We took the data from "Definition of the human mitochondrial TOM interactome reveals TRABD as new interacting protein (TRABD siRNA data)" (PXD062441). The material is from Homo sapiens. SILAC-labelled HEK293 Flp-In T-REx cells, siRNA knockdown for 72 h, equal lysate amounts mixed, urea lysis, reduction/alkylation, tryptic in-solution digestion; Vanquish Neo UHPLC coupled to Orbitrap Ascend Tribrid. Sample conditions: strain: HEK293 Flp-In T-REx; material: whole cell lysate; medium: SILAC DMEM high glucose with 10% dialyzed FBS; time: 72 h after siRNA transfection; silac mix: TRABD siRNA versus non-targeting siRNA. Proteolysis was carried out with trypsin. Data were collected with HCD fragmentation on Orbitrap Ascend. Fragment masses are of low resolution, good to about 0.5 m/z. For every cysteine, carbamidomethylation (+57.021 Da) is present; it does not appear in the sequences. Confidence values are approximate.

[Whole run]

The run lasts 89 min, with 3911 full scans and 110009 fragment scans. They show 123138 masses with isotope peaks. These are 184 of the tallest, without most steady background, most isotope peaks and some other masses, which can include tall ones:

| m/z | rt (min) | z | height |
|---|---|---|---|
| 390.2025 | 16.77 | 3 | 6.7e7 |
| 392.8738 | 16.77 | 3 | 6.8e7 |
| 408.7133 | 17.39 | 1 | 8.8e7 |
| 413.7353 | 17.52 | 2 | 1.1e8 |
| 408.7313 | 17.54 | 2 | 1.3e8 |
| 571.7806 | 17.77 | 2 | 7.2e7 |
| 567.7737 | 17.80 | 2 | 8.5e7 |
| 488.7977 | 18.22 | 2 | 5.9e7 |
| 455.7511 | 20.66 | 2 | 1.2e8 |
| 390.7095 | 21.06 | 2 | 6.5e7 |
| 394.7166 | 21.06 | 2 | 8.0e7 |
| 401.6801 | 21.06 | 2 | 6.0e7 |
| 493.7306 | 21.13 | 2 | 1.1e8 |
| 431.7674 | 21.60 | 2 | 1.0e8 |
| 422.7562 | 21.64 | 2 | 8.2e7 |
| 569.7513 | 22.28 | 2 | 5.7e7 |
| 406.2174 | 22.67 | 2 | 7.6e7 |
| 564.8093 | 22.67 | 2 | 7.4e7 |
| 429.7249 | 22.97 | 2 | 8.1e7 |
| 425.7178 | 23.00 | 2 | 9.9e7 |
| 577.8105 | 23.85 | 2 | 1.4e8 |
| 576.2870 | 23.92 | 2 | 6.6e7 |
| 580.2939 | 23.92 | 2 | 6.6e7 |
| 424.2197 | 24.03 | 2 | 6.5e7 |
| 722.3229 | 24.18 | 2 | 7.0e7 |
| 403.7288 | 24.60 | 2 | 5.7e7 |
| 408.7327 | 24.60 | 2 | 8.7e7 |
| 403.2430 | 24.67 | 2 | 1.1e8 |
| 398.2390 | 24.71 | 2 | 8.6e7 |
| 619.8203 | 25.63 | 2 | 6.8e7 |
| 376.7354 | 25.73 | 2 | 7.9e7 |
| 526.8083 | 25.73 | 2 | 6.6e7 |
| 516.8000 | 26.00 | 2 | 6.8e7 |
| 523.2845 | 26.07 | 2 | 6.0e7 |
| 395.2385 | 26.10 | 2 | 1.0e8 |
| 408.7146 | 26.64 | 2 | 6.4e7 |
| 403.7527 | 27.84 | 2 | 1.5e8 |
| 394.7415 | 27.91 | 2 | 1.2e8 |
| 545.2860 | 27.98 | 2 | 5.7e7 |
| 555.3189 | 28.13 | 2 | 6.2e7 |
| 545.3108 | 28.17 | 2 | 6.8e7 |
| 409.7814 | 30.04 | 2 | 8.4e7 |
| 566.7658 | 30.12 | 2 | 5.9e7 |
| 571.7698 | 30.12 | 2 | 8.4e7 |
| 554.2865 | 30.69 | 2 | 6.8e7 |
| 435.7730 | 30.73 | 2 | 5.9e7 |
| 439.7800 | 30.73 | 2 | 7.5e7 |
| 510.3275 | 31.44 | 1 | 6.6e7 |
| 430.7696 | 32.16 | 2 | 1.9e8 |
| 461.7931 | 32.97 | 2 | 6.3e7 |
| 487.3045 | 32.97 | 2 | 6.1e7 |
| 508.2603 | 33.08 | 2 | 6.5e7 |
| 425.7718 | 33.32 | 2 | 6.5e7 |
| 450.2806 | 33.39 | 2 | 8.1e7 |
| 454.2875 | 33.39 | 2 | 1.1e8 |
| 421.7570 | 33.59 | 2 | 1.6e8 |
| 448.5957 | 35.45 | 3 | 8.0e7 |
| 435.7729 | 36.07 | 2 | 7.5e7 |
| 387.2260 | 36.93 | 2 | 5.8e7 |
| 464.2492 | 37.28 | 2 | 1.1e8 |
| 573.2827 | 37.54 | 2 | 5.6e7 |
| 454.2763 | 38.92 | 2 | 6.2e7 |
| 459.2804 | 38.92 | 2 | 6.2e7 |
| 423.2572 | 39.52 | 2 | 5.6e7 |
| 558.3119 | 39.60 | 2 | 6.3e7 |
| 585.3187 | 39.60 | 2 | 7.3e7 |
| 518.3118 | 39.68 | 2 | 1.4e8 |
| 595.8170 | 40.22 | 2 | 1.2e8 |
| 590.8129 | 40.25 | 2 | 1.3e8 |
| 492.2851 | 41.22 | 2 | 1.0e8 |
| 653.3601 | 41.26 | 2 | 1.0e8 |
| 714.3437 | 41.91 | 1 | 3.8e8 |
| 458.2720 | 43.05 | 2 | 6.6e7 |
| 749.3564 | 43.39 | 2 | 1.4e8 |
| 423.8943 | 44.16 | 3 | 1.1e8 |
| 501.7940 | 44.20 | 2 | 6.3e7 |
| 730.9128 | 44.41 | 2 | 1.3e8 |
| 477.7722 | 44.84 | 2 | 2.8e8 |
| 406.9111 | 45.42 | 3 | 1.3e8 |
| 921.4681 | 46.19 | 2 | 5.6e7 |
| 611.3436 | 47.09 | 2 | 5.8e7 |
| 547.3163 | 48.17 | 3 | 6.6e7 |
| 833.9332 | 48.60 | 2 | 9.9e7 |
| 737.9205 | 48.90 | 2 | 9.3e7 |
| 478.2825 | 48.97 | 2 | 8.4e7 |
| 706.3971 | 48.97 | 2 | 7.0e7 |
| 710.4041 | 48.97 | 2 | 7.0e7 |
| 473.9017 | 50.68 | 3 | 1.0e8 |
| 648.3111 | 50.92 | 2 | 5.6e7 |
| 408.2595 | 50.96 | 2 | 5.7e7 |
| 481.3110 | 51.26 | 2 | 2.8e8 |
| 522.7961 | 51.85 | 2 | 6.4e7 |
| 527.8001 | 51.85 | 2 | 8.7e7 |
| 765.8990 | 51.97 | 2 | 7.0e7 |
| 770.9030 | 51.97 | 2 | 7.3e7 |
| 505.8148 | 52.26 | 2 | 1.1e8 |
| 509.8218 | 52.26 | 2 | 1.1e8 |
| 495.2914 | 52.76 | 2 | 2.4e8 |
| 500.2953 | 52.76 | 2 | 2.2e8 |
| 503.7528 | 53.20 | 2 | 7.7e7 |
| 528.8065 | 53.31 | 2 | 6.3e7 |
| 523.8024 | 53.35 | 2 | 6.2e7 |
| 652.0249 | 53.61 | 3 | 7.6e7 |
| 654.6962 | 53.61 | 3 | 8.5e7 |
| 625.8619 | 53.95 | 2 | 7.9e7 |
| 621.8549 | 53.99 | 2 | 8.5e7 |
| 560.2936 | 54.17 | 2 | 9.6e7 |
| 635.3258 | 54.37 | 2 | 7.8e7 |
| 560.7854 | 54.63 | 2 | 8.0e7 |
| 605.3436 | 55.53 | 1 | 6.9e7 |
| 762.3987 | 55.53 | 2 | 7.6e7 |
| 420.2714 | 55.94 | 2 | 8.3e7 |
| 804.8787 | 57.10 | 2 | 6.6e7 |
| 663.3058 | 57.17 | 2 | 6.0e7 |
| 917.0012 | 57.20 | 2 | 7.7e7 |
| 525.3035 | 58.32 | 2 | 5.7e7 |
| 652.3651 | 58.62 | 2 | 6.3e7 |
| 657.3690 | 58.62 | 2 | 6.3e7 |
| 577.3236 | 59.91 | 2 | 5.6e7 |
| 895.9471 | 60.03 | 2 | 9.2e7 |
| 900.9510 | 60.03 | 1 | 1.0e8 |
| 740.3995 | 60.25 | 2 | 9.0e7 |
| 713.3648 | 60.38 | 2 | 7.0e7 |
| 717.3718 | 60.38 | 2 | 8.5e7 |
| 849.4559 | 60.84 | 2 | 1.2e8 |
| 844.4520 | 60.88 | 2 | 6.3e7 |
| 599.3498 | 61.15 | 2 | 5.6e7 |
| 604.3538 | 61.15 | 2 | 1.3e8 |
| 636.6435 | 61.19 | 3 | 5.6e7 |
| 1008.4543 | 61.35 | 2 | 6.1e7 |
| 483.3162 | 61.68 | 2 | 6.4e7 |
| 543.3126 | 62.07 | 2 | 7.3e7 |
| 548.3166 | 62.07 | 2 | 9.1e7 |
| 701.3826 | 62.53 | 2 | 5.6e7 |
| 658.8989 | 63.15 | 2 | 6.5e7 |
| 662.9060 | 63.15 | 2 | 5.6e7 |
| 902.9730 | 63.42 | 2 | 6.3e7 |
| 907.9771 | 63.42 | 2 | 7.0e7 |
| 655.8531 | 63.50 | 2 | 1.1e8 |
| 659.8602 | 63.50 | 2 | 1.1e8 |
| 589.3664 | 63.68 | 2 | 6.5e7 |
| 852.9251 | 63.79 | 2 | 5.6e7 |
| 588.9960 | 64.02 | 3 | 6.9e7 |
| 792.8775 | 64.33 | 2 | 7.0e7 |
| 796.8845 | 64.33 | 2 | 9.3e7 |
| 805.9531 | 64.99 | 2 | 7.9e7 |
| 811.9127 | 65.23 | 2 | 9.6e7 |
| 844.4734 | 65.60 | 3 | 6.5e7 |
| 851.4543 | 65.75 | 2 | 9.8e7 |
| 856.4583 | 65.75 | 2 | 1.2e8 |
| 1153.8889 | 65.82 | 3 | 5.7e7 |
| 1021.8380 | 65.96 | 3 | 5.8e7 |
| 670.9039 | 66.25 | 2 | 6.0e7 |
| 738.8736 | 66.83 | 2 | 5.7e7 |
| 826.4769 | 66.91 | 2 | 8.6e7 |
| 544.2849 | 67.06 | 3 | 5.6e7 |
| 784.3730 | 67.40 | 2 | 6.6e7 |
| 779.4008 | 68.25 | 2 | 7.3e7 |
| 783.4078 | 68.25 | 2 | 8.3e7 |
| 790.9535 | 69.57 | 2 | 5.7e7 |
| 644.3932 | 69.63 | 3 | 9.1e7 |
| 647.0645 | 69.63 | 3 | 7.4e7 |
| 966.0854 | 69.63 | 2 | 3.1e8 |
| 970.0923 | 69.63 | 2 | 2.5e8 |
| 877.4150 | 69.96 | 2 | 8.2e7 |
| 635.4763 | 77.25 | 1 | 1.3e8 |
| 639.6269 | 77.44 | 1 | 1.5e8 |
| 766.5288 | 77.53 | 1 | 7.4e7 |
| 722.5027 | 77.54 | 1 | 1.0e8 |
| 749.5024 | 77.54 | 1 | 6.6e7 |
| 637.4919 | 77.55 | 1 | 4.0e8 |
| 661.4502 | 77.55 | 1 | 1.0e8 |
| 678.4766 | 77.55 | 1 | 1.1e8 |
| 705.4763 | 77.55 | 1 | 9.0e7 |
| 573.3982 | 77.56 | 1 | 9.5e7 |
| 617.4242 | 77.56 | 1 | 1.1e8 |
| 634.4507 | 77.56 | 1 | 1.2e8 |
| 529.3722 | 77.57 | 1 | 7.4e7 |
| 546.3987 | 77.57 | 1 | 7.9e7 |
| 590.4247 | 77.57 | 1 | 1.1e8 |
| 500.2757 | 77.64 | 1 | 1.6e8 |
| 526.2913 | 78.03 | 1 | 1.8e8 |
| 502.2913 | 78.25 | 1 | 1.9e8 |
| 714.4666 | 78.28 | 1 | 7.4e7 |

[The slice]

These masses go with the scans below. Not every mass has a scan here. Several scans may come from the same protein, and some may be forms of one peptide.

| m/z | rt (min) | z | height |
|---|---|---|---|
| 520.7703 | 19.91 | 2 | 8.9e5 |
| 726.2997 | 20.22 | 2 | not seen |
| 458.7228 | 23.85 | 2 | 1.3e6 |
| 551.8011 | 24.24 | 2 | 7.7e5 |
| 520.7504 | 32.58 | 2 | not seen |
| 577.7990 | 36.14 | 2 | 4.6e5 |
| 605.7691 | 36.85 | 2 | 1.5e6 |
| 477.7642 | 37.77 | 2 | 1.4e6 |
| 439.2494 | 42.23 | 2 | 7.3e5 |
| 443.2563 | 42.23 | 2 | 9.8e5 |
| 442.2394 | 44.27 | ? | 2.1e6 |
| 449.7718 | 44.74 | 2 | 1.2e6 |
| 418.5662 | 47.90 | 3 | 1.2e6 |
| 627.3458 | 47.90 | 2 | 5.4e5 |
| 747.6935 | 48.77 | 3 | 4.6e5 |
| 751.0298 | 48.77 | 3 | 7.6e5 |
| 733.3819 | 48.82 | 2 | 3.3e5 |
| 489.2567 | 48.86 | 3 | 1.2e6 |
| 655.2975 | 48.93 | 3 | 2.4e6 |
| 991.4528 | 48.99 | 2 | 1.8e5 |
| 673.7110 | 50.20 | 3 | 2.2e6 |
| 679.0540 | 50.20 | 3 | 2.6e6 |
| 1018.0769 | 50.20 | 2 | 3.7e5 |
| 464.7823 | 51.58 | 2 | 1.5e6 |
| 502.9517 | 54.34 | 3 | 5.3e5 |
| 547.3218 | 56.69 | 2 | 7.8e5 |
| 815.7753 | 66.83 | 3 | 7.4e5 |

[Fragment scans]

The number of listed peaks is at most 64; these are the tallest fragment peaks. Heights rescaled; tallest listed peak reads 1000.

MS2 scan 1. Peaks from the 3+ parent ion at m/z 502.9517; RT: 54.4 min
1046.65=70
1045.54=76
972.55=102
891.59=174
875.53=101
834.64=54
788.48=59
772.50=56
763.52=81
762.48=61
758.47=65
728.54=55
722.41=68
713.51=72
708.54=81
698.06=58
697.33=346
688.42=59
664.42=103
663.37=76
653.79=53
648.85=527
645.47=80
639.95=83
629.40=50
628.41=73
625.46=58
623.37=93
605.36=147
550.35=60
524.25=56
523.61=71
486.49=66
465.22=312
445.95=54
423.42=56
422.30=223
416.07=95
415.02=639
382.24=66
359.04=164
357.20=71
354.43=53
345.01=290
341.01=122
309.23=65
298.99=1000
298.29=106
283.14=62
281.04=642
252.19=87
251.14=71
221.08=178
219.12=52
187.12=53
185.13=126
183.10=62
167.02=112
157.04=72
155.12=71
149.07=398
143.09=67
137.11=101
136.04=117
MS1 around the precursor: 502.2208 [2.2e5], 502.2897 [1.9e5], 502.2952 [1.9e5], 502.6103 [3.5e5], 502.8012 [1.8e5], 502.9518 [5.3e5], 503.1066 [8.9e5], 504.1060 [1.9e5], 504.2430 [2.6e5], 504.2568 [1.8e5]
Peak labels: y11^2 (648.85); y12^2 (697.33); y12^3 (465.22); y4 (422.30); y10^2 (605.36); Imm-Y (136.04); b3 (298.29); y2 (252.19); y11-H2O^2 (639.95); b11^2 (628.41); y3 (309.23); a2 (183.10); y4 13C (423.42); b6^2 (354.43)
Best hit: LPSYFVR[Label:13C(6)15N(4)]PDLGPK[Label:13C(6)15N(2)] (0.99)
Source protein: Lysine-specific demethylase 3B (KDM3B, Q7LBC6)

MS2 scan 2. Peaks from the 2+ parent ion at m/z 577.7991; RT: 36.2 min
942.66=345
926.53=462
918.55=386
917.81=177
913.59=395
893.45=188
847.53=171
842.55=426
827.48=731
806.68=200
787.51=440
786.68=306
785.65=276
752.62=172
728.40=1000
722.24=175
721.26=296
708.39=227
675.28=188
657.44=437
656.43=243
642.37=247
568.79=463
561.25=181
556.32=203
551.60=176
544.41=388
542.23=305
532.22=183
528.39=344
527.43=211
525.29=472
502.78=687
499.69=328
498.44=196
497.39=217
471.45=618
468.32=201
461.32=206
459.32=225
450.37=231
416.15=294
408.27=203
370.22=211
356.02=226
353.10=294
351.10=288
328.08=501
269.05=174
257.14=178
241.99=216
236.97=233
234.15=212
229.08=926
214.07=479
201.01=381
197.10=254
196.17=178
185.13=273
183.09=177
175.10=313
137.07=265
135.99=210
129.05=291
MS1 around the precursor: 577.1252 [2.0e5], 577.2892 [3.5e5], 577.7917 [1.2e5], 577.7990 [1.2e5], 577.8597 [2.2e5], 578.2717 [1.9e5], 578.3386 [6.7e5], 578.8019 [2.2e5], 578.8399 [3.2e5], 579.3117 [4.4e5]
Peak labels: y6 (728.40); b2 (229.08); y7 (827.48); y4 (471.45); b3 (328.08); precursor-H2O^2 (568.79); y8 (926.53); b8 (913.59); a2 (201.01); y9^2 (528.39); y5 (542.23); y1-H2O (137.07); y3 or y6-H2O^2 (356.02); y2 (241.99)
Best hit: VEVVWADNSK[Label:13C(6)15N(2)] (0.99)
Source protein: (E3-independent) E2 ubiquitin-conjugating enzyme (UBE2O, Q9C0C9)

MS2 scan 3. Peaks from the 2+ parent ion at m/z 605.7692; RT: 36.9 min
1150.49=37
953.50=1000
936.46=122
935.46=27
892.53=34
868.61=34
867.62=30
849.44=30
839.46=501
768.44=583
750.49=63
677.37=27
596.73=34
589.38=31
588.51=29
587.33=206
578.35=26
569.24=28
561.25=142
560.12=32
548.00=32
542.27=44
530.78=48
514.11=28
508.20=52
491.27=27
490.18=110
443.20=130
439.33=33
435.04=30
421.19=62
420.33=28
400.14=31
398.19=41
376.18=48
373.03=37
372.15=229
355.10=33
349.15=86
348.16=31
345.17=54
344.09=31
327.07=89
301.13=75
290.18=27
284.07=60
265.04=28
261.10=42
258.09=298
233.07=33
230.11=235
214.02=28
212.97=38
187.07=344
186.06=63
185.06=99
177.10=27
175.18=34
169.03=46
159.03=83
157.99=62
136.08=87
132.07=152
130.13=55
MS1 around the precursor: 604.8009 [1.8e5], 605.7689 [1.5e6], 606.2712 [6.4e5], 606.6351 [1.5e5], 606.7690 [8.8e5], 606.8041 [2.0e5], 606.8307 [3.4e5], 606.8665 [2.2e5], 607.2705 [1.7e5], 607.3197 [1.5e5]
Peak labels: y7 (953.50); y5 (768.44); y6 (839.46); b2 (258.09); a2 (230.11); b3 (372.15); y4-H2O (587.33); b4 (443.20); y7-NH3 (936.46); y3-H2O (490.18); y1 (185.06); y2-H2O (327.07); Imm-Y (136.08); Imm-W (159.03); y2 (345.17); y3 (508.20); b3 13C (373.03); b3-NH3 (355.10); a3 (344.09); b5-NH3 (589.38); b7-NH3 (849.44); y4-H2O 13C (588.51); y6^2 (420.33)
Best hit: AWNAYPYCR[Label:13C(6)15N(4)] (0.99)
Source protein: Phosphatidylinositol transfer protein beta isoform (PITPNB, P48739) (or a close relative)

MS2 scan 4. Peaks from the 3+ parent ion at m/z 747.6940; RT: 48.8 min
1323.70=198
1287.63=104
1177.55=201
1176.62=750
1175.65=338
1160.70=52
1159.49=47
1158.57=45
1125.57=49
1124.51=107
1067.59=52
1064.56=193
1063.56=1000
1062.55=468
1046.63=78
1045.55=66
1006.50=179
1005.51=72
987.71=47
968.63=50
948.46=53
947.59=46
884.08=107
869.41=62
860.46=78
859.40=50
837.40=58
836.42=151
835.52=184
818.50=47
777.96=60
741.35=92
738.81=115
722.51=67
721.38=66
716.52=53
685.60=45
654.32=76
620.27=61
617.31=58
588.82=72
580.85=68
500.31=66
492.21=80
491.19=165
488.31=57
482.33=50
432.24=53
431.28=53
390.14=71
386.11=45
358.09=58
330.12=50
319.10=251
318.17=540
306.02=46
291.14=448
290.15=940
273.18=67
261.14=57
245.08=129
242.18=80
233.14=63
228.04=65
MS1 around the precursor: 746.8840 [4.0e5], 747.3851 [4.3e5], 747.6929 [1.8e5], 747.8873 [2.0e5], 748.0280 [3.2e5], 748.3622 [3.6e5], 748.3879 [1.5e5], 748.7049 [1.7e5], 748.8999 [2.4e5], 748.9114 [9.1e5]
Peak labels: y20-H2O^2 (1062.55); y16^2 (835.52); y17^2 (884.08); y11 (1124.51); y12 (1287.63); y7 (741.35); y6 (654.32); b19^2 (1005.51); b2 (228.04); y8 (869.41); y15^2 (777.96); y10 (1067.59); y9 (968.63); y4 (482.33); y11 13C (1125.57)
Best hit: VQSCPDPAVYGVVQSGDHIGR (0.99)
Source protein: (E3-independent) E2 ubiquitin-conjugating enzyme (UBE2O, Q9C0C9)

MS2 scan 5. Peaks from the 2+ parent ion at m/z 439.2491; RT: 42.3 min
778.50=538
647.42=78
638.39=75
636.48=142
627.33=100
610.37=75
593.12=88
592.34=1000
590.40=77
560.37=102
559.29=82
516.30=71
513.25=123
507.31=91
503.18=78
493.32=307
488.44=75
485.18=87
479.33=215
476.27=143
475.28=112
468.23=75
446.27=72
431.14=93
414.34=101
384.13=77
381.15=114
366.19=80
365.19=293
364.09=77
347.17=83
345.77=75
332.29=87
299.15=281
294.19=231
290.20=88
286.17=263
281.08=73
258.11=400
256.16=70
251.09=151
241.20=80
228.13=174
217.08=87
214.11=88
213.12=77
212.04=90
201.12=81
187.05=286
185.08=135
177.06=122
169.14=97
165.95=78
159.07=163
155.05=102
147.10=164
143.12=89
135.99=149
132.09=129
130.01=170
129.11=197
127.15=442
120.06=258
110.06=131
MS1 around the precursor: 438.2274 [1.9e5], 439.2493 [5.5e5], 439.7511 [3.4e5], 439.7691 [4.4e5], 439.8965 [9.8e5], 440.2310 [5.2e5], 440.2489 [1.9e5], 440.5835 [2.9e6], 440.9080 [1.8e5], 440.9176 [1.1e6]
Peak labels: y5 (592.34); y6 (778.50); a2 (258.11); y4 (493.32); y3 (365.19); b2 (286.17); Imm-F (120.06); y2 (294.19); y1-H2O (129.11); y1 (147.10); Imm-W (159.07); y4-NH3 (476.27); b4 (513.25); y3-H2O (347.17); y3 13C (366.19)
Best hit: VWVQAFK (0.99)
Source protein: Lysosome-associated membrane glycoprotein 1 (LAMP1, P11279)

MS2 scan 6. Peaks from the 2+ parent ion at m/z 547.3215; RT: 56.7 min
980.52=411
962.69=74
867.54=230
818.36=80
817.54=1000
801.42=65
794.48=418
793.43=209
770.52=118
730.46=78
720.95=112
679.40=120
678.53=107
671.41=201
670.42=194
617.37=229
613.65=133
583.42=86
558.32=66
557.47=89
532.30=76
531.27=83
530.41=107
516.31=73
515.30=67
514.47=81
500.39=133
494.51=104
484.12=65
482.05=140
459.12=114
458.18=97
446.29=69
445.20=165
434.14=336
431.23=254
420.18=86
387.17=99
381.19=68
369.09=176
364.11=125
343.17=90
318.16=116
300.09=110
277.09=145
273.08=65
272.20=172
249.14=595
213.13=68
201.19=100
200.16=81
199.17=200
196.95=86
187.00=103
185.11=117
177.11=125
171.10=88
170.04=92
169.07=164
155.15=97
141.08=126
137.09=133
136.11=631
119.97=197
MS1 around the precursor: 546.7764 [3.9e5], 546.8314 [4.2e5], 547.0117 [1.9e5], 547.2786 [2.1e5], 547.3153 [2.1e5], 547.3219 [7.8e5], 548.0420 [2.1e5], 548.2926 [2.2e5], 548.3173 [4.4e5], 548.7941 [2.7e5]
Peak labels: y7 (817.54); Imm-Y (136.11); a2 (249.14); y8 (980.52); y3 (431.23); y5 (617.37); b2 (277.09); b3 (364.11); y2 (318.16); y4 (530.41); y1 (155.15); y7 13C (818.36); y6 (730.46)
Best hit: LYSLSVLYK[Label:13C(6)15N(2)] (0.99)
Source protein: Synaptobrevin homolog YKT6 (YKT6, O15498)

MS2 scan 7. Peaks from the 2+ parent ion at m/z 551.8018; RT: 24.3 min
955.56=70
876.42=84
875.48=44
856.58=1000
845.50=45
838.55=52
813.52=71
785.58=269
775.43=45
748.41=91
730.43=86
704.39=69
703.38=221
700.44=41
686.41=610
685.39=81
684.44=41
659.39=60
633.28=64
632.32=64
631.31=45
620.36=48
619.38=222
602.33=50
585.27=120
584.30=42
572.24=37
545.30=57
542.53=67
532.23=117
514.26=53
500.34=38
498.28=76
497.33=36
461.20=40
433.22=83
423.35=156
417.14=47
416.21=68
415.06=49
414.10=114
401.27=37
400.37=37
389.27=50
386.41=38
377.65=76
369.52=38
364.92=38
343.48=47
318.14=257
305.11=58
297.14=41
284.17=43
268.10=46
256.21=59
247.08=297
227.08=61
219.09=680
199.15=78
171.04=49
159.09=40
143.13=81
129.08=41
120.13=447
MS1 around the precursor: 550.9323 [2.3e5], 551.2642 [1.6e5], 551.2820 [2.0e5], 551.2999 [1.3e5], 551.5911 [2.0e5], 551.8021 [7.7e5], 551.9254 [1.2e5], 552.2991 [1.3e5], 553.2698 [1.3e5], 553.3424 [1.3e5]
Peak labels: y9 (856.58); a2 (219.09); y7 (686.41); b2 (247.08); y8 (785.58); b3 (318.14); y6 (585.27); y5 (498.28); y10 (955.56); y9-H2O (838.55); a4 (389.27); y3 (297.14); b5-H2O (500.34)
Best hit: FVAVTSSNAAK[Label:13C(6)15N(2)] (0.99)
Source protein: Dihydropyrimidinase-related protein 5 (DPYSL5, Q9BPU6)

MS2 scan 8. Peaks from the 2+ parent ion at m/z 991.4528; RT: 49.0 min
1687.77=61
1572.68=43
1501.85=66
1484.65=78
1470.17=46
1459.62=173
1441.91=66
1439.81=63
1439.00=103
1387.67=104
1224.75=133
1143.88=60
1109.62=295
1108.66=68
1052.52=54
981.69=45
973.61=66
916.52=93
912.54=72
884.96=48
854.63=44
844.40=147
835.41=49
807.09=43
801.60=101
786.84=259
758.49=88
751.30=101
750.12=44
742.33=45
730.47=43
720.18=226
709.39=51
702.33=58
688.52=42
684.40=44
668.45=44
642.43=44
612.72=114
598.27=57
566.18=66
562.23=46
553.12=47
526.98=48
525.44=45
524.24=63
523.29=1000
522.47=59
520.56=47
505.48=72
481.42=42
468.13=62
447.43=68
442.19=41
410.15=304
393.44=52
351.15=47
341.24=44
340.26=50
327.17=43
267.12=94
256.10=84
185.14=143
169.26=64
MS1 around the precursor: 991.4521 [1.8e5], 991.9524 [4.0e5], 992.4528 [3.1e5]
Peak labels: y5 (523.29); b3 (410.15); y10 (1109.62); y14^2 (786.84); b12 (1459.62); y15^2 (844.40); y1 (185.14); y11 (1224.75); y11^2 (612.72); y12 (1387.67); y13^2 (751.30); y7 (801.60); a2 (267.12); y8 (916.52); b6 (758.49); y2 (256.10); y13-NH3 (1484.65); b8-H2O (912.54); y5-H2O (505.48); y13 (1501.85); y5 13C (524.24); y15 (1687.77); y9 (1052.52); y9^2 (526.98); y3 (327.17); y14 (1572.68); b4 (481.42)
Best hit: FFDANYDGK[Label:13C(6)15N(2)]DYDPVAAR[Label:13C(6)15N(4)] (0.99)
Source protein: Microtubule-associated protein RP/EB family member 1 (MAPRE1, Q15691)

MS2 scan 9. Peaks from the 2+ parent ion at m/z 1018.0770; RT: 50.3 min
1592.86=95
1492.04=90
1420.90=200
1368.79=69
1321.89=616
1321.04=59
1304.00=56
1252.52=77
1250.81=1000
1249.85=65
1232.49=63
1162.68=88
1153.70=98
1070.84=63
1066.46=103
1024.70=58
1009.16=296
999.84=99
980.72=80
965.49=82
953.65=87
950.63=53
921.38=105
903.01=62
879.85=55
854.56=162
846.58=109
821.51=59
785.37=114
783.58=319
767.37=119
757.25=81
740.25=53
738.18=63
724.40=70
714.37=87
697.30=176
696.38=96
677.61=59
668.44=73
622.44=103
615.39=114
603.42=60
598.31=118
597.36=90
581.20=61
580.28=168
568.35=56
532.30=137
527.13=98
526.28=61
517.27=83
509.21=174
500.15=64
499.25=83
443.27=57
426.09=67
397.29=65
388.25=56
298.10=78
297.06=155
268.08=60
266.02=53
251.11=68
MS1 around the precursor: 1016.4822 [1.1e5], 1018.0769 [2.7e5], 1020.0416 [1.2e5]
Peak labels: y12 (1250.81); y13 (1321.89); y7 (783.58); precursor-H2O^2 (1009.16); y14 or b15 (1420.90); b7-NH3 (697.30); y8 (854.56); b3-NH3 (297.06); b8-H2O (767.37); b6-NH3 or y5-NH3 (598.31); y5 or b6 (615.39); b8 (785.37); y11 (1153.70); b5-NH3 (527.13); b7-H2O (696.38); y16 (1592.86); b6-H2O or y5-H2O (597.36); y15 (1492.04); b7 (714.37); y9 (953.65); a8 (757.25); b13 (1252.52); y6-H2O (668.44); b4-NH3 (426.09); b5-H2O (526.28); b4 (443.27); y13-H2O (1304.00); y3 (388.25); y11-H2O^2 (568.35)
Best hit: QGQETAVAPSLVAPALNK[Label:13C(6)15N(2)]PK[Label:13C(6)15N(2)] (0.99)
Source protein: Microtubule-associated protein RP/EB family member 1 (MAPRE1, Q15691)

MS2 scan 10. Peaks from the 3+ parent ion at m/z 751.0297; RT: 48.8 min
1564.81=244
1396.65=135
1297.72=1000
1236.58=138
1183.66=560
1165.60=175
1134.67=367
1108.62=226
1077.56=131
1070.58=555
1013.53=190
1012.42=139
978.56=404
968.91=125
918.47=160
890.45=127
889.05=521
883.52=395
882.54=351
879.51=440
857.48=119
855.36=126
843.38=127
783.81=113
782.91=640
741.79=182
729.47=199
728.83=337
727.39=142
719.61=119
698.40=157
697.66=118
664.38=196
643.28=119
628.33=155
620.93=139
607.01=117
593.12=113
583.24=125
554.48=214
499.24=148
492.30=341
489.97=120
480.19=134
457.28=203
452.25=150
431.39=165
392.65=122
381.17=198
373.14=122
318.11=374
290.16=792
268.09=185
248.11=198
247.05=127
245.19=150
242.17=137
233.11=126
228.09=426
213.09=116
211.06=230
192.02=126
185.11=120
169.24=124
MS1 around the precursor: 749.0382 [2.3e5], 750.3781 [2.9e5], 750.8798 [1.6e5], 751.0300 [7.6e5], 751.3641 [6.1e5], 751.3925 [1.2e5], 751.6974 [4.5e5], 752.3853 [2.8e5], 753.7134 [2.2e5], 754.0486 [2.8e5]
Compared with scan 4, this peptide measures about 10.01 Da heavier. Shared peaks include scan 4's b2. Moved by the same mass: that scan's y4 to 492.30, y6 to 664.38, y8 to 879.51, y9 to 978.56, y10 to 1077.56.
Peak labels: y12 (1297.72); y15^2 (782.91); y17^2 (889.05); y8 (879.51); b2 (228.09); y9 (978.56); y11 (1134.67); y4 (492.30); y15 (1564.81); b2-NH3 (211.06); b4-H2O (457.28); y6 (664.38); b12-H2O^2 (628.33); y19^2 (1012.42); y2 (242.17); y13 (1396.65); y10 (1077.56); b8 (855.36); y18^2 (968.91); y1 (185.11); y9^2 or y14^3 (489.97); y17^3 (593.12)
Best hit: VQSCPDPAVYGVVQSGDHIGR[Label:13C(6)15N(4)] (0.99)
Source protein: (E3-independent) E2 ubiquitin-conjugating enzyme (UBE2O, Q9C0C9)

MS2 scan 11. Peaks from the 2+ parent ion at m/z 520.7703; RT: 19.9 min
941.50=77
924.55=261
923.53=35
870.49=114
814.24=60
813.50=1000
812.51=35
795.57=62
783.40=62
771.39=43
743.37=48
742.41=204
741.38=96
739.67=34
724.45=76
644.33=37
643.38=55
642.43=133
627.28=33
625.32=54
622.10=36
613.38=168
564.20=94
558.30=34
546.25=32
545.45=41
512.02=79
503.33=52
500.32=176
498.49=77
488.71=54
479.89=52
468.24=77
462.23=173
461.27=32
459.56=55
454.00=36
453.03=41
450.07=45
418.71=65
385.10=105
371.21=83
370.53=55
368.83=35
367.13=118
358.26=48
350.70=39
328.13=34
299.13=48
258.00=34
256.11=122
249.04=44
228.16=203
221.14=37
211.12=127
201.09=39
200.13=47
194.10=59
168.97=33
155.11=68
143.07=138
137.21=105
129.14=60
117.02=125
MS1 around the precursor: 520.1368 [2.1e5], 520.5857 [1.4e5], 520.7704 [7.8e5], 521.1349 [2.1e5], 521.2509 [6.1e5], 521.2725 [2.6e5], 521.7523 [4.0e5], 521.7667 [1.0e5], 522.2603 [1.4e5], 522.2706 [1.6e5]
Peak labels: y7 (813.50); y8-NH3 (924.55); y6 (742.41); b2 (228.16); y4 (500.32); y8-H2O^2 (462.23); y5 (613.38); b2-NH3 (211.12); y2 (256.11); y1-H2O (137.21); y8 (941.50); y6-H2O (724.45); y1 (155.11); y6 13C (743.37); b3 (299.13); a2 (200.13); y8-H2O (923.53)
Best hit: VQAELDETK[Label:13C(6)15N(2)] (0.99)
Source protein: Synaptobrevin homolog YKT6 (YKT6, O15498)

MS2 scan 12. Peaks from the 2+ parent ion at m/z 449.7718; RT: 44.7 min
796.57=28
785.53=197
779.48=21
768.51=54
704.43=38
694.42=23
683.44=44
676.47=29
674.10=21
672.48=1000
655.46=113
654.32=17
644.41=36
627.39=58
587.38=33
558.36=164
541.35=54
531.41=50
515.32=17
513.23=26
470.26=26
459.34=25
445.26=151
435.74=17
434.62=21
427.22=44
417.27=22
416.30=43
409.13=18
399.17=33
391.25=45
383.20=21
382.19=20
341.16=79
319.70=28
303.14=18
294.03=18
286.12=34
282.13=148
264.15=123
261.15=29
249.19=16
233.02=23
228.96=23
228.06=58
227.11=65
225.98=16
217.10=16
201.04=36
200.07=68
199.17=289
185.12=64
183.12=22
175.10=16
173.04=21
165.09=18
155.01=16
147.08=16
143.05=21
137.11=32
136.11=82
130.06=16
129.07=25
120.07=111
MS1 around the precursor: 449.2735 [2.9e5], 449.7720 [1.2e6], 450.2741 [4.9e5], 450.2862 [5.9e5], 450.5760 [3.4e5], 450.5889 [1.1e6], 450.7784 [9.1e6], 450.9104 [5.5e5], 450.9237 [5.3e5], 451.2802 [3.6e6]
Peak labels: y5 (672.48); a2 (199.17); y6 (785.53); y4 (558.36); y3 (445.26); y2 (282.13); y2-H2O (264.15); y5-NH3 (655.46); Imm-Y (136.11); b3 (341.16); b2 (227.11); y1 (185.12); y4-NH3 (541.35); y6-NH3 (768.51); y3-H2O (427.22)
Best hit: LLNLYPR[Label:13C(6)15N(4)] (0.99)
Source protein: Dihydropyrimidinase-related protein 5 (DPYSL5, Q9BPU6)

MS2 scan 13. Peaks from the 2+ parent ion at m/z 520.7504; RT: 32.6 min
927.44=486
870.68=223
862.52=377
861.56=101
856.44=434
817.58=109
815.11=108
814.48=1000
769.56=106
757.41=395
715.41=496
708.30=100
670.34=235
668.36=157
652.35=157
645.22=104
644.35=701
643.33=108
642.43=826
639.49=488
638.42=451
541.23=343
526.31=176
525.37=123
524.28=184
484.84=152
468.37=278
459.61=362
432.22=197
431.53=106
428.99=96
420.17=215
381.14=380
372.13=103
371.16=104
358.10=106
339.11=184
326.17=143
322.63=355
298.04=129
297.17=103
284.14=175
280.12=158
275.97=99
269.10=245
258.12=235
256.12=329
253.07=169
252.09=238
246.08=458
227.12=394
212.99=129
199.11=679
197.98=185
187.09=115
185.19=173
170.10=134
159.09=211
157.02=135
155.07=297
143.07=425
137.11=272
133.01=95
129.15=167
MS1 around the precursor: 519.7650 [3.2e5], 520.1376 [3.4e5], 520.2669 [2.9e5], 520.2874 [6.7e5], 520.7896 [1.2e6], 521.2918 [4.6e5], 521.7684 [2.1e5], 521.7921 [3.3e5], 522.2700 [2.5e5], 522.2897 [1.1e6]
Peak labels: y7 (927.44); y6 (856.44); b6 (757.41); y3 (381.14); y4 (541.23); y1 (155.07); y1-H2O (137.11); y5 (670.34); Imm-W (159.09); y4-NH3 (524.28); y2 (284.14); b2 (185.19); a2 (157.02); b3 (371.16); y6^2 (428.99)
Best hit: IAWECPEK[Label:13C(6)15N(2)] (0.99)
Source protein: (E3-independent) E2 ubiquitin-conjugating enzyme (UBE2O, Q9C0C9)

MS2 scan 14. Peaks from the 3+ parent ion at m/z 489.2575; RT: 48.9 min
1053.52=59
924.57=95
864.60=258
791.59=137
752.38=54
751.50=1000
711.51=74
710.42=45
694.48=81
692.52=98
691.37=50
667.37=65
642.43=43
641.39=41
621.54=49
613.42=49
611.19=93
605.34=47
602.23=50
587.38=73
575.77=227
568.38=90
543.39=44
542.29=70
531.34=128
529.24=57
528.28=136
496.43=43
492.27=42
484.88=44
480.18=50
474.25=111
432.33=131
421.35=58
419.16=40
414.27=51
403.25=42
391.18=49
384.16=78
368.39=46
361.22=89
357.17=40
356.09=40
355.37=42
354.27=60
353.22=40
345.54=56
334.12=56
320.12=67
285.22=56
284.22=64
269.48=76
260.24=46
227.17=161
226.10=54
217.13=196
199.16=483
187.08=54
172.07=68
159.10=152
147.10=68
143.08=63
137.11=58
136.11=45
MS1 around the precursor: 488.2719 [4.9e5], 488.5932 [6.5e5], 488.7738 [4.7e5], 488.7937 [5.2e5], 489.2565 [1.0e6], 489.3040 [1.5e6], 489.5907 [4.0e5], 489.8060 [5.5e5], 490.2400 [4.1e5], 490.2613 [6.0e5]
Peak labels: y10^2 (575.77); a2 (217.13); b2-H2O (227.17); y8 (924.57); y11^2 (611.19); y4 (568.38); b5 (542.29); y5 (667.37); y2 (284.22); y9 (1053.52); y3 (421.35); y3-H2O (403.25)
Best hit: MIAPEGSLVFHEK[Label:13C(6)15N(2)] (0.99)
Source protein: Phosphatidylinositol transfer protein beta isoform (PITPNB, P48739)

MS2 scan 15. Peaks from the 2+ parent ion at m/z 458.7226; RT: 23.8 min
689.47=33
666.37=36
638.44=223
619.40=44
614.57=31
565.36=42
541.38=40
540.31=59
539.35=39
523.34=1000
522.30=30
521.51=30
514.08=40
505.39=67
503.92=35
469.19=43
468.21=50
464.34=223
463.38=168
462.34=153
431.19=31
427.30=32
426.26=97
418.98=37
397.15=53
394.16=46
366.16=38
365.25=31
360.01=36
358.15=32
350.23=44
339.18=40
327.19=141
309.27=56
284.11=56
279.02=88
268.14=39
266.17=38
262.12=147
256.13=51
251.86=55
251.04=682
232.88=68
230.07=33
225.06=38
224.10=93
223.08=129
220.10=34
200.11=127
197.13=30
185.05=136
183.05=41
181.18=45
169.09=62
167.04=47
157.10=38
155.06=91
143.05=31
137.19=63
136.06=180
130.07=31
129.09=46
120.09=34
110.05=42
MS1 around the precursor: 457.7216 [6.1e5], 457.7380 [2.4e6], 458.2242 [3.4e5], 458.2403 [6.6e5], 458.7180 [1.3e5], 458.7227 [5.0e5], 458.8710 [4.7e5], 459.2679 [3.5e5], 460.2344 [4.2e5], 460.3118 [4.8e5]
Compared with scan 8, the neutral mass is about 1065.46 Da lighter. The peaks in common include that scan's y1, y2, y3 and y5. Shifted by that mass: scan 8's b12 to 394.16 (b3 here).
Peak labels: y5 (523.34); a2 (251.04); y6 (638.44); Imm-Y (136.06); y5^2 (262.12); y3 (327.19); y1 (185.05); y4 (426.26); b2 (279.02); y2 (256.13); b3 (394.16); a3 (366.16); y4 13C (427.30)
Best hit: DYDPVAAR[Label:13C(6)15N(4)] (0.99)
Source protein: Microtubule-associated protein RP/EB family member 1 (MAPRE1, Q15691)

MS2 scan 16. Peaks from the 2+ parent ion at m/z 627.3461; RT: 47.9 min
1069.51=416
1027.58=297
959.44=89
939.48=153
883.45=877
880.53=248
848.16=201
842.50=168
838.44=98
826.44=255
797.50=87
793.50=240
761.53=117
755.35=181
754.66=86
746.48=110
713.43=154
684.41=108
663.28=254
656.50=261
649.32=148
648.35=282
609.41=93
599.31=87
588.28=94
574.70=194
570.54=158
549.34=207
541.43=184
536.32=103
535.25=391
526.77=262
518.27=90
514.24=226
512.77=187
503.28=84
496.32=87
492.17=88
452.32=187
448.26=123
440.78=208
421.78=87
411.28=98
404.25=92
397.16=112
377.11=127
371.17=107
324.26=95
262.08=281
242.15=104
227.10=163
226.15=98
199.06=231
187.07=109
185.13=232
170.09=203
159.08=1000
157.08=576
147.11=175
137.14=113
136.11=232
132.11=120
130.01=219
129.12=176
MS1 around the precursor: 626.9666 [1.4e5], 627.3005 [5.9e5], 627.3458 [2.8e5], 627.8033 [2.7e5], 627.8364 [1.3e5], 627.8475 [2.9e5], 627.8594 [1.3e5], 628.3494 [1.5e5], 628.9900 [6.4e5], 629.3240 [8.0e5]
Peak labels: b10 (1069.51); b10^2 (535.25); y9 (1027.58); y6 (656.50); b7 (826.44); y8 (880.53); y7 (793.50); y1 (185.13); y8^2 (440.78); y5 (541.43); b2 (227.10); b6 (713.43); y2 (242.15); y4-NH3 (411.28)
Best hit: LLFSHDLVSGR[Label:13C(6)15N(4)] (0.99)
Source protein: (E3-independent) E2 ubiquitin-conjugating enzyme (UBE2O, Q9C0C9)

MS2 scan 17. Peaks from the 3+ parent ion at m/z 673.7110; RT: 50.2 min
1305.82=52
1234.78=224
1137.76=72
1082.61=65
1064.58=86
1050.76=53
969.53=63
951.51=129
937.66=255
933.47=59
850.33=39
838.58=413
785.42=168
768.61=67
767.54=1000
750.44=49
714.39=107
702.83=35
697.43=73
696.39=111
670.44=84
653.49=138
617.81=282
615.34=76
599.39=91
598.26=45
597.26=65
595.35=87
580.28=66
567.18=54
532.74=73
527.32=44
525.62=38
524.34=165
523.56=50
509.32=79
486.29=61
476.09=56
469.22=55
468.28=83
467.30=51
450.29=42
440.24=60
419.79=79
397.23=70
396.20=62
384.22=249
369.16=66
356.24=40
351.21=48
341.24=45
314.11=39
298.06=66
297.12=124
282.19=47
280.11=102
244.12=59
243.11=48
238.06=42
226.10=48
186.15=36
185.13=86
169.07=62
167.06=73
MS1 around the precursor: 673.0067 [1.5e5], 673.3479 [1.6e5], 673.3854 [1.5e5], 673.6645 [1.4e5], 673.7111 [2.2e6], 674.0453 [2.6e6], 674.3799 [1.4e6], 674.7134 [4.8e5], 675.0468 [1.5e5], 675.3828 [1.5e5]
Against scan 9, this peptide measures about 16.03 Da lighter. Recurring here: that scan's b7 and b8. Shifted by that mass: scan 9's y7 to 767.54, y8 to 838.58, y9 to 937.66, y11 to 1137.76, y12 to 1234.78.
Peak labels: y7 (767.54); y8 (838.58); y12^2 or b13-H2O^2 (617.81); y9 (937.66); y7^2 or b8-H2O^2 (384.22); y12 (1234.78); b8 (785.42); y13^2 or y6-NH3 (653.49); b10-H2O (951.51); b3-NH3 (297.12); b7-H2O (696.39); b7 (714.39); y5 (599.39); b11-H2O (1064.58); y6 (670.44); y4-H2O (468.28); y8^2 (419.79); b6 (615.34); y11 (1137.76); y7 13C (768.61); b6-H2O (597.26); b11 (1082.61); b10 (969.53); b2-NH3 (169.07); y4 (486.29); y2 (244.12); y10 (1050.76); y13 (1305.82); b5-NH3 (527.32); b3 (314.11)
Best hit: QGQETAVAPSLVAPALNKPK (0.99)
Source protein: Microtubule-associated protein RP/EB family member 1 (MAPRE1, Q15691)

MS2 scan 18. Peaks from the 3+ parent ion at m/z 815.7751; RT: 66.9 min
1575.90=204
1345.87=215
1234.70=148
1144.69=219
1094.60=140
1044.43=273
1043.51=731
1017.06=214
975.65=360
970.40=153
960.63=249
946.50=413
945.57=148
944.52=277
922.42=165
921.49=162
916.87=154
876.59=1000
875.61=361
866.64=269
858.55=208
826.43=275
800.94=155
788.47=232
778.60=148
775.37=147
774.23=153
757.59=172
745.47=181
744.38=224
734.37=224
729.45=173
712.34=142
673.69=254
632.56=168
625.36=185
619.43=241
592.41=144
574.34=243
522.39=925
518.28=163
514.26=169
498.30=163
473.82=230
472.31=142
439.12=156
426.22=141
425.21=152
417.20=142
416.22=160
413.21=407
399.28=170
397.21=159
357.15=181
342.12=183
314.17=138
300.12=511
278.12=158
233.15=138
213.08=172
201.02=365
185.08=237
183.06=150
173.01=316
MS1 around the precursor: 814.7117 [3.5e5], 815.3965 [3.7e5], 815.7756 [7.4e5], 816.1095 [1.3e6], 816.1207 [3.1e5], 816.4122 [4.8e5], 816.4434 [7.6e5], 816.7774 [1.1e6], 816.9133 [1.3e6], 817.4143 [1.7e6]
Peak labels: y7 (876.59); b3 (300.12); b4 (413.21); b2 (201.02); y8 (975.65); a2 (173.01); y15^2 (866.64); y17^2 (960.63); y13^2 (788.47); y18^2 (1017.06); y7-H2O (858.55); y13 (1575.90); a5 (498.30); y16^2 (916.87); b2-H2O (183.06); y10 (1234.70)
Best hit: AEVLISTVGPEDCVVPFLTR[Label:13C(6)15N(4)]PK[Label:13C(6)15N(2)] (0.99)
Source protein: Methionine--tRNA ligase, cytoplasmic (MARS1, P56192)

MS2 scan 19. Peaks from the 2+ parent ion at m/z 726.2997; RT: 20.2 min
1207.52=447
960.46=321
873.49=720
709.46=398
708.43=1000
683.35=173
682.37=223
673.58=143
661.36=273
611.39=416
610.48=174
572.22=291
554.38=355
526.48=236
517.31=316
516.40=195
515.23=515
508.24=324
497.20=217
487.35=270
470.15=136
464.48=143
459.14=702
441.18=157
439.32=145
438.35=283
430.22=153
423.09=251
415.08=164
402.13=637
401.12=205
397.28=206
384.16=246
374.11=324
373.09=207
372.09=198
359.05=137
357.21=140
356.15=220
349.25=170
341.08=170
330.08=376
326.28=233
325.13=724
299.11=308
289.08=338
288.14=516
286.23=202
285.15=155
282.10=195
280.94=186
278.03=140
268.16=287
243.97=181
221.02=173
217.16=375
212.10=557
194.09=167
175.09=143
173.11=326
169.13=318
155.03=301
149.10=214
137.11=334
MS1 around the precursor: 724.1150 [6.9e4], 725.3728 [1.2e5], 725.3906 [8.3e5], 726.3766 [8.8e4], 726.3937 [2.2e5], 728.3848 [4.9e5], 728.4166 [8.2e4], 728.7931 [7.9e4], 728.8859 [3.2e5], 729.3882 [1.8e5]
Peak labels: y7 (873.49); y10 (1207.52); a2 (217.16); y8 (960.46); y5 (661.36)
Best hit: IMSCSPDTQCSR[Label:13C(6)15N(4)] (0.65)
Source protein: (E3-independent) E2 ubiquitin-conjugating enzyme (UBE2O, Q9C0C9), if the peptide is right

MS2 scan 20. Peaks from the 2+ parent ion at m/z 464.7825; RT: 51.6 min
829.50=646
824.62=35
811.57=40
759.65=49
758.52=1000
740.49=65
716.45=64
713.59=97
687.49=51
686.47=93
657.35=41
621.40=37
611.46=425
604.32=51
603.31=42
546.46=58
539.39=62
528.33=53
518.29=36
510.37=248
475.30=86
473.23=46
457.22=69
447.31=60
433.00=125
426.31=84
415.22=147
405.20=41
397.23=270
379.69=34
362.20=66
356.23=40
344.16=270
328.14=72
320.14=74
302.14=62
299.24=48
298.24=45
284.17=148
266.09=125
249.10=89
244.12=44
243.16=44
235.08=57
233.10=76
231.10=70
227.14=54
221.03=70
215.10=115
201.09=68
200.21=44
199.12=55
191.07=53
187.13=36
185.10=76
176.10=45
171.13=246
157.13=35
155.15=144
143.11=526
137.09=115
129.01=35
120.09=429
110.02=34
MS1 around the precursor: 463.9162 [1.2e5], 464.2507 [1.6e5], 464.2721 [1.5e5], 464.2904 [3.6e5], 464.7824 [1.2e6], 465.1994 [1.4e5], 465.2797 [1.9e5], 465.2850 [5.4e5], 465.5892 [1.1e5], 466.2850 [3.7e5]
Peak labels: y6 (758.52); y7 (829.50); a2 (143.11); Imm-F (120.09); y5 (611.46); y3 (397.23); y4 (510.37); b2 (171.13); y2 (284.17); y7^2 (415.22); y1 (155.15); y2-H2O (266.09); y1-H2O (137.09); y6-H2O (740.49); y6 13C (759.65); y7-H2O (811.57)
Best hit: VAFTLLEK[Label:13C(6)15N(2)] (0.99)
Source protein: Synaptobrevin homolog YKT6 (YKT6, O15498)

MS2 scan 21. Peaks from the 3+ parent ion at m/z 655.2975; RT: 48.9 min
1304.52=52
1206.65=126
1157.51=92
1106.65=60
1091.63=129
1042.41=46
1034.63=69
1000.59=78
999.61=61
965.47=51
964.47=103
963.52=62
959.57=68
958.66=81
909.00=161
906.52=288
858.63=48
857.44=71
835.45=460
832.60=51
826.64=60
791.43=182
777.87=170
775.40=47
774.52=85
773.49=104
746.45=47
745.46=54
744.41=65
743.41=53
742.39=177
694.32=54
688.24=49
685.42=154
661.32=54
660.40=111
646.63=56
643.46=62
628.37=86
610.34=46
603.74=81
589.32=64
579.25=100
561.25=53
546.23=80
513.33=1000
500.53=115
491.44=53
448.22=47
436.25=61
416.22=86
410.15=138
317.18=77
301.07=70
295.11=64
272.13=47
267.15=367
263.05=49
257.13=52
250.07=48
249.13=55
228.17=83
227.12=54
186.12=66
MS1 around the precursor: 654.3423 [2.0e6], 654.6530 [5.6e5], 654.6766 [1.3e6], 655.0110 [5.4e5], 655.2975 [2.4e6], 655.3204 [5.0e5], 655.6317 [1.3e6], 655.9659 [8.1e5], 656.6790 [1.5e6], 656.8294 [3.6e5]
Compared with scan 8, the neutral mass is about 18.02 Da lighter. Shared peaks include scan 8's b3. Shifted by that mass, divided by the ion's charge: that scan's y9 to 1034.63, y10 to 1091.63, y11 to 1206.65, y11^2 to 603.74, y13^2 to 742.39.
Peak labels: y5 (513.33); y15^2 (835.45); a2 (267.15); y8 (906.52); y7 (791.43); y13^2 (742.39); y14^2 (777.87); y16^2 (909.00); y12^2 (685.42); b3 (410.15); y10 (1091.63); y11 (1206.65); y7-H2O (773.49); y4 (416.22); y6 (628.37); y2-H2O (228.17); y11^2 (603.74); y10^2 (546.23); y3 (317.18); y9 (1034.63); b2 (295.11); y6-H2O (610.34)
Best hit: FFDANYDGKDYDPVAAR (0.99)
Source protein: Microtubule-associated protein RP/EB family member 1 (MAPRE1, Q15691)

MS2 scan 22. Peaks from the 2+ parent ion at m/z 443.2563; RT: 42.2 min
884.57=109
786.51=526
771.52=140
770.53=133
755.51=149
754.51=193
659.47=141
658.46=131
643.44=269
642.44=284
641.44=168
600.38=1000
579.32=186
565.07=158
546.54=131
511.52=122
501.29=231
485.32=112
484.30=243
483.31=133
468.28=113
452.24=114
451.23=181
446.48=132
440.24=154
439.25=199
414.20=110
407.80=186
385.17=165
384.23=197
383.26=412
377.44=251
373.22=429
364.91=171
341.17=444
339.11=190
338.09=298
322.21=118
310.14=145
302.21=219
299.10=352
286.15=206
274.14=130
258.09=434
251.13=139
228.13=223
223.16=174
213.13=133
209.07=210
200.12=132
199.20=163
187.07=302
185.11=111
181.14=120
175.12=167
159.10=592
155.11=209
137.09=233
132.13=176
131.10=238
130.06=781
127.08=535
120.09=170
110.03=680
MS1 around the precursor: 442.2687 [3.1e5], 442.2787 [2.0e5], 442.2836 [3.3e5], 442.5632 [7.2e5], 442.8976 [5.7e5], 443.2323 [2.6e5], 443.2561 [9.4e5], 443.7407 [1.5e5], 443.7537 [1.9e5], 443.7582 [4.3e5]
Against scan 5, this peptide measures about 8.01 Da heavier. Shared peaks include scan 5's b2. Moved by the same mass: that scan's y1 to 155.11, y2 to 302.21, y3 to 373.22, y4 to 501.29, y5 to 600.38.
Peak labels: y5 (600.38); Imm-W (159.10); y6 (786.51); a2 (258.09); y3 (373.22); y4-NH3 (484.30); y1-H2O (137.09); y4 (501.29); y2 (302.21); y1 (155.11); b2 (286.15); Imm-F (120.09); b3 (385.17); y4^2 (251.13)
Best hit: VWVQAFK[Label:13C(6)15N(2)] (0.99)
Source protein: Lysosome-associated membrane glycoprotein 1 (LAMP1, P11279)

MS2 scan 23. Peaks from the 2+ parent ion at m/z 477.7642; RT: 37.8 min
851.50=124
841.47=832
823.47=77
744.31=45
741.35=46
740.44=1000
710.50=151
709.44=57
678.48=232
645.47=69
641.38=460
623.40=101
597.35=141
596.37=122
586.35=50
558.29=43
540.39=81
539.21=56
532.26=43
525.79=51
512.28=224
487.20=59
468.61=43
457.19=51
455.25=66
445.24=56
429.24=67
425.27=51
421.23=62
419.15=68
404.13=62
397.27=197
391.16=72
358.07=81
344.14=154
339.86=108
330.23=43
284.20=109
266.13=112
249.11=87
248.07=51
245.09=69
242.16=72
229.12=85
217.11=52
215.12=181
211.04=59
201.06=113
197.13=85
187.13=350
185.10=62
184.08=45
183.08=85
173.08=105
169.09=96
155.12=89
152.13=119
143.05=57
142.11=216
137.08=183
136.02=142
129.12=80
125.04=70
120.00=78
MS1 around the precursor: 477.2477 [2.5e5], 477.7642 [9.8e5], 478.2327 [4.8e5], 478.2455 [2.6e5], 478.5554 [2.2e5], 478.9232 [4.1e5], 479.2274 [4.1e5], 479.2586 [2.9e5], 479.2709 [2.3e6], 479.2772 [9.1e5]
Peak labels: y6 (740.44); y7 (841.47); y5 (641.38); a2 (187.13); y4 (512.28); y3 (397.27); y1-H2O (137.08); b2 (215.12); y2-H2O (266.13); y2 (284.20); y1 (155.12); b2-H2O (197.13); y7-H2O (823.47); y7^2 (421.23); b4-H2O (425.27); y6 13C (741.35); b5 (558.29)
Best hit: LTVEDLEK[Label:13C(6)15N(2)] (0.99)
Source protein: Microtubule-associated protein RP/EB family member 1 (MAPRE1, Q15691)

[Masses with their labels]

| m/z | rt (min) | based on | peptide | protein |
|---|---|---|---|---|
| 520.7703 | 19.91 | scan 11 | VQAELDETK[Label:13C(6)15N(2)] | YKT6 |
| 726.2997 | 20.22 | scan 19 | IMSCSPDTQCSR[Label:13C(6)15N(4)] (uncertain) | UBE2O, if the peptide is right |
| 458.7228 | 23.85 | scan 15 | DYDPVAAR[Label:13C(6)15N(4)] | MAPRE1 |
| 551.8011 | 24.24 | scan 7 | FVAVTSSNAAK[Label:13C(6)15N(2)] | DPYSL5 |
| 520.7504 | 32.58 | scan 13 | IAWECPEK[Label:13C(6)15N(2)] | UBE2O |
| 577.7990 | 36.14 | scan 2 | VEVVWADNSK[Label:13C(6)15N(2)] | UBE2O |
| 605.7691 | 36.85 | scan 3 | AWNAYPYCR[Label:13C(6)15N(4)] | PITPNB (or a close relative) |
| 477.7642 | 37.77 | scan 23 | LTVEDLEK[Label:13C(6)15N(2)] | MAPRE1 |
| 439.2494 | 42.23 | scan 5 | VWVQAFK | LAMP1 |
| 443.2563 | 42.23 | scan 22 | VWVQAFK[Label:13C(6)15N(2)] | LAMP1 |
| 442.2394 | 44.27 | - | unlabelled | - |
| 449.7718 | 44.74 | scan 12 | LLNLYPR[Label:13C(6)15N(4)] | DPYSL5 |
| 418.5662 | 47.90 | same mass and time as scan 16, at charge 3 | LLFSHDLVSGR[Label:13C(6)15N(4)] | UBE2O |
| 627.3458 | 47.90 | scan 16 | LLFSHDLVSGR[Label:13C(6)15N(4)] | UBE2O |
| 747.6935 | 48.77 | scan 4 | VQSCPDPAVYGVVQSGDHIGR | UBE2O |
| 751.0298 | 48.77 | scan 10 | VQSCPDPAVYGVVQSGDHIGR[Label:13C(6)15N(4)] | UBE2O |
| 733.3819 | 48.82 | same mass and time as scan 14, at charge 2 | MIAPEGSLVFHEK[Label:13C(6)15N(2)] | PITPNB |
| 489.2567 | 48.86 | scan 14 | MIAPEGSLVFHEK[Label:13C(6)15N(2)] | PITPNB |
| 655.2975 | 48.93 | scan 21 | FFDANYDGKDYDPVAAR | MAPRE1 |
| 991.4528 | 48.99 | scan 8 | FFDANYDGK[Label:13C(6)15N(2)]DYDPVAAR[Label:13C(6)15N(4)] | MAPRE1 |
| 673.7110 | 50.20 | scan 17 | QGQETAVAPSLVAPALNKPK | MAPRE1 |
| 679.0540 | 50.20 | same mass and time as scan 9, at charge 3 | QGQETAVAPSLVAPALNK[Label:13C(6)15N(2)]PK[Label:13C(6)15N(2)] | MAPRE1 |
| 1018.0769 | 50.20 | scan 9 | QGQETAVAPSLVAPALNK[Label:13C(6)15N(2)]PK[Label:13C(6)15N(2)] | MAPRE1 |
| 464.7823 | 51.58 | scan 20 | VAFTLLEK[Label:13C(6)15N(2)] | YKT6 |
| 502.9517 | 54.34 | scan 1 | LPSYFVR[Label:13C(6)15N(4)]PDLGPK[Label:13C(6)15N(2)] | KDM3B |
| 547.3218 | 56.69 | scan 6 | LYSLSVLYK[Label:13C(6)15N(2)] | YKT6 |
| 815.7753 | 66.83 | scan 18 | AEVLISTVGPEDCVVPFLTR[Label:13C(6)15N(4)]PK[Label:13C(6)15N(2)] | MARS1 |

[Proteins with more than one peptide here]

- Scans 2, 4, 10, 13 and 16: 4 peptides of (E3-independent) E2 ubiquitin-conjugating enzyme (UBE2O, Q9C0C9). These scans cover residues 59-69, 366-373, 595-615 and 690-699 of its 1292 residues. Scan 19 may belong here too.
- Scans 3 and 14: 2 peptides of Phosphatidylinositol transfer protein beta isoform (PITPNB, P48739). These scans cover residues 74-95 of its 271 residues. 1 of the peptides could also come from a close relative.
- Scans 6, 11 and 20: 3 peptides of Synaptobrevin homolog YKT6 (YKT6, O15498). These scans cover residues 3-11, 89-96 and 142-150 of its 198 residues.
- Scans 7 and 12: 2 peptides of Dihydropyrimidinase-related protein 5 (DPYSL5, Q9BPU6). These scans cover residues 373-390 of its 564 residues.
- Scans 8, 9, 15, 17, 21 and 23: 4 peptides of Microtubule-associated protein RP/EB family member 1 (MAPRE1, Q15691). These scans cover residues 114-150 and 205-212 of its 268 residues.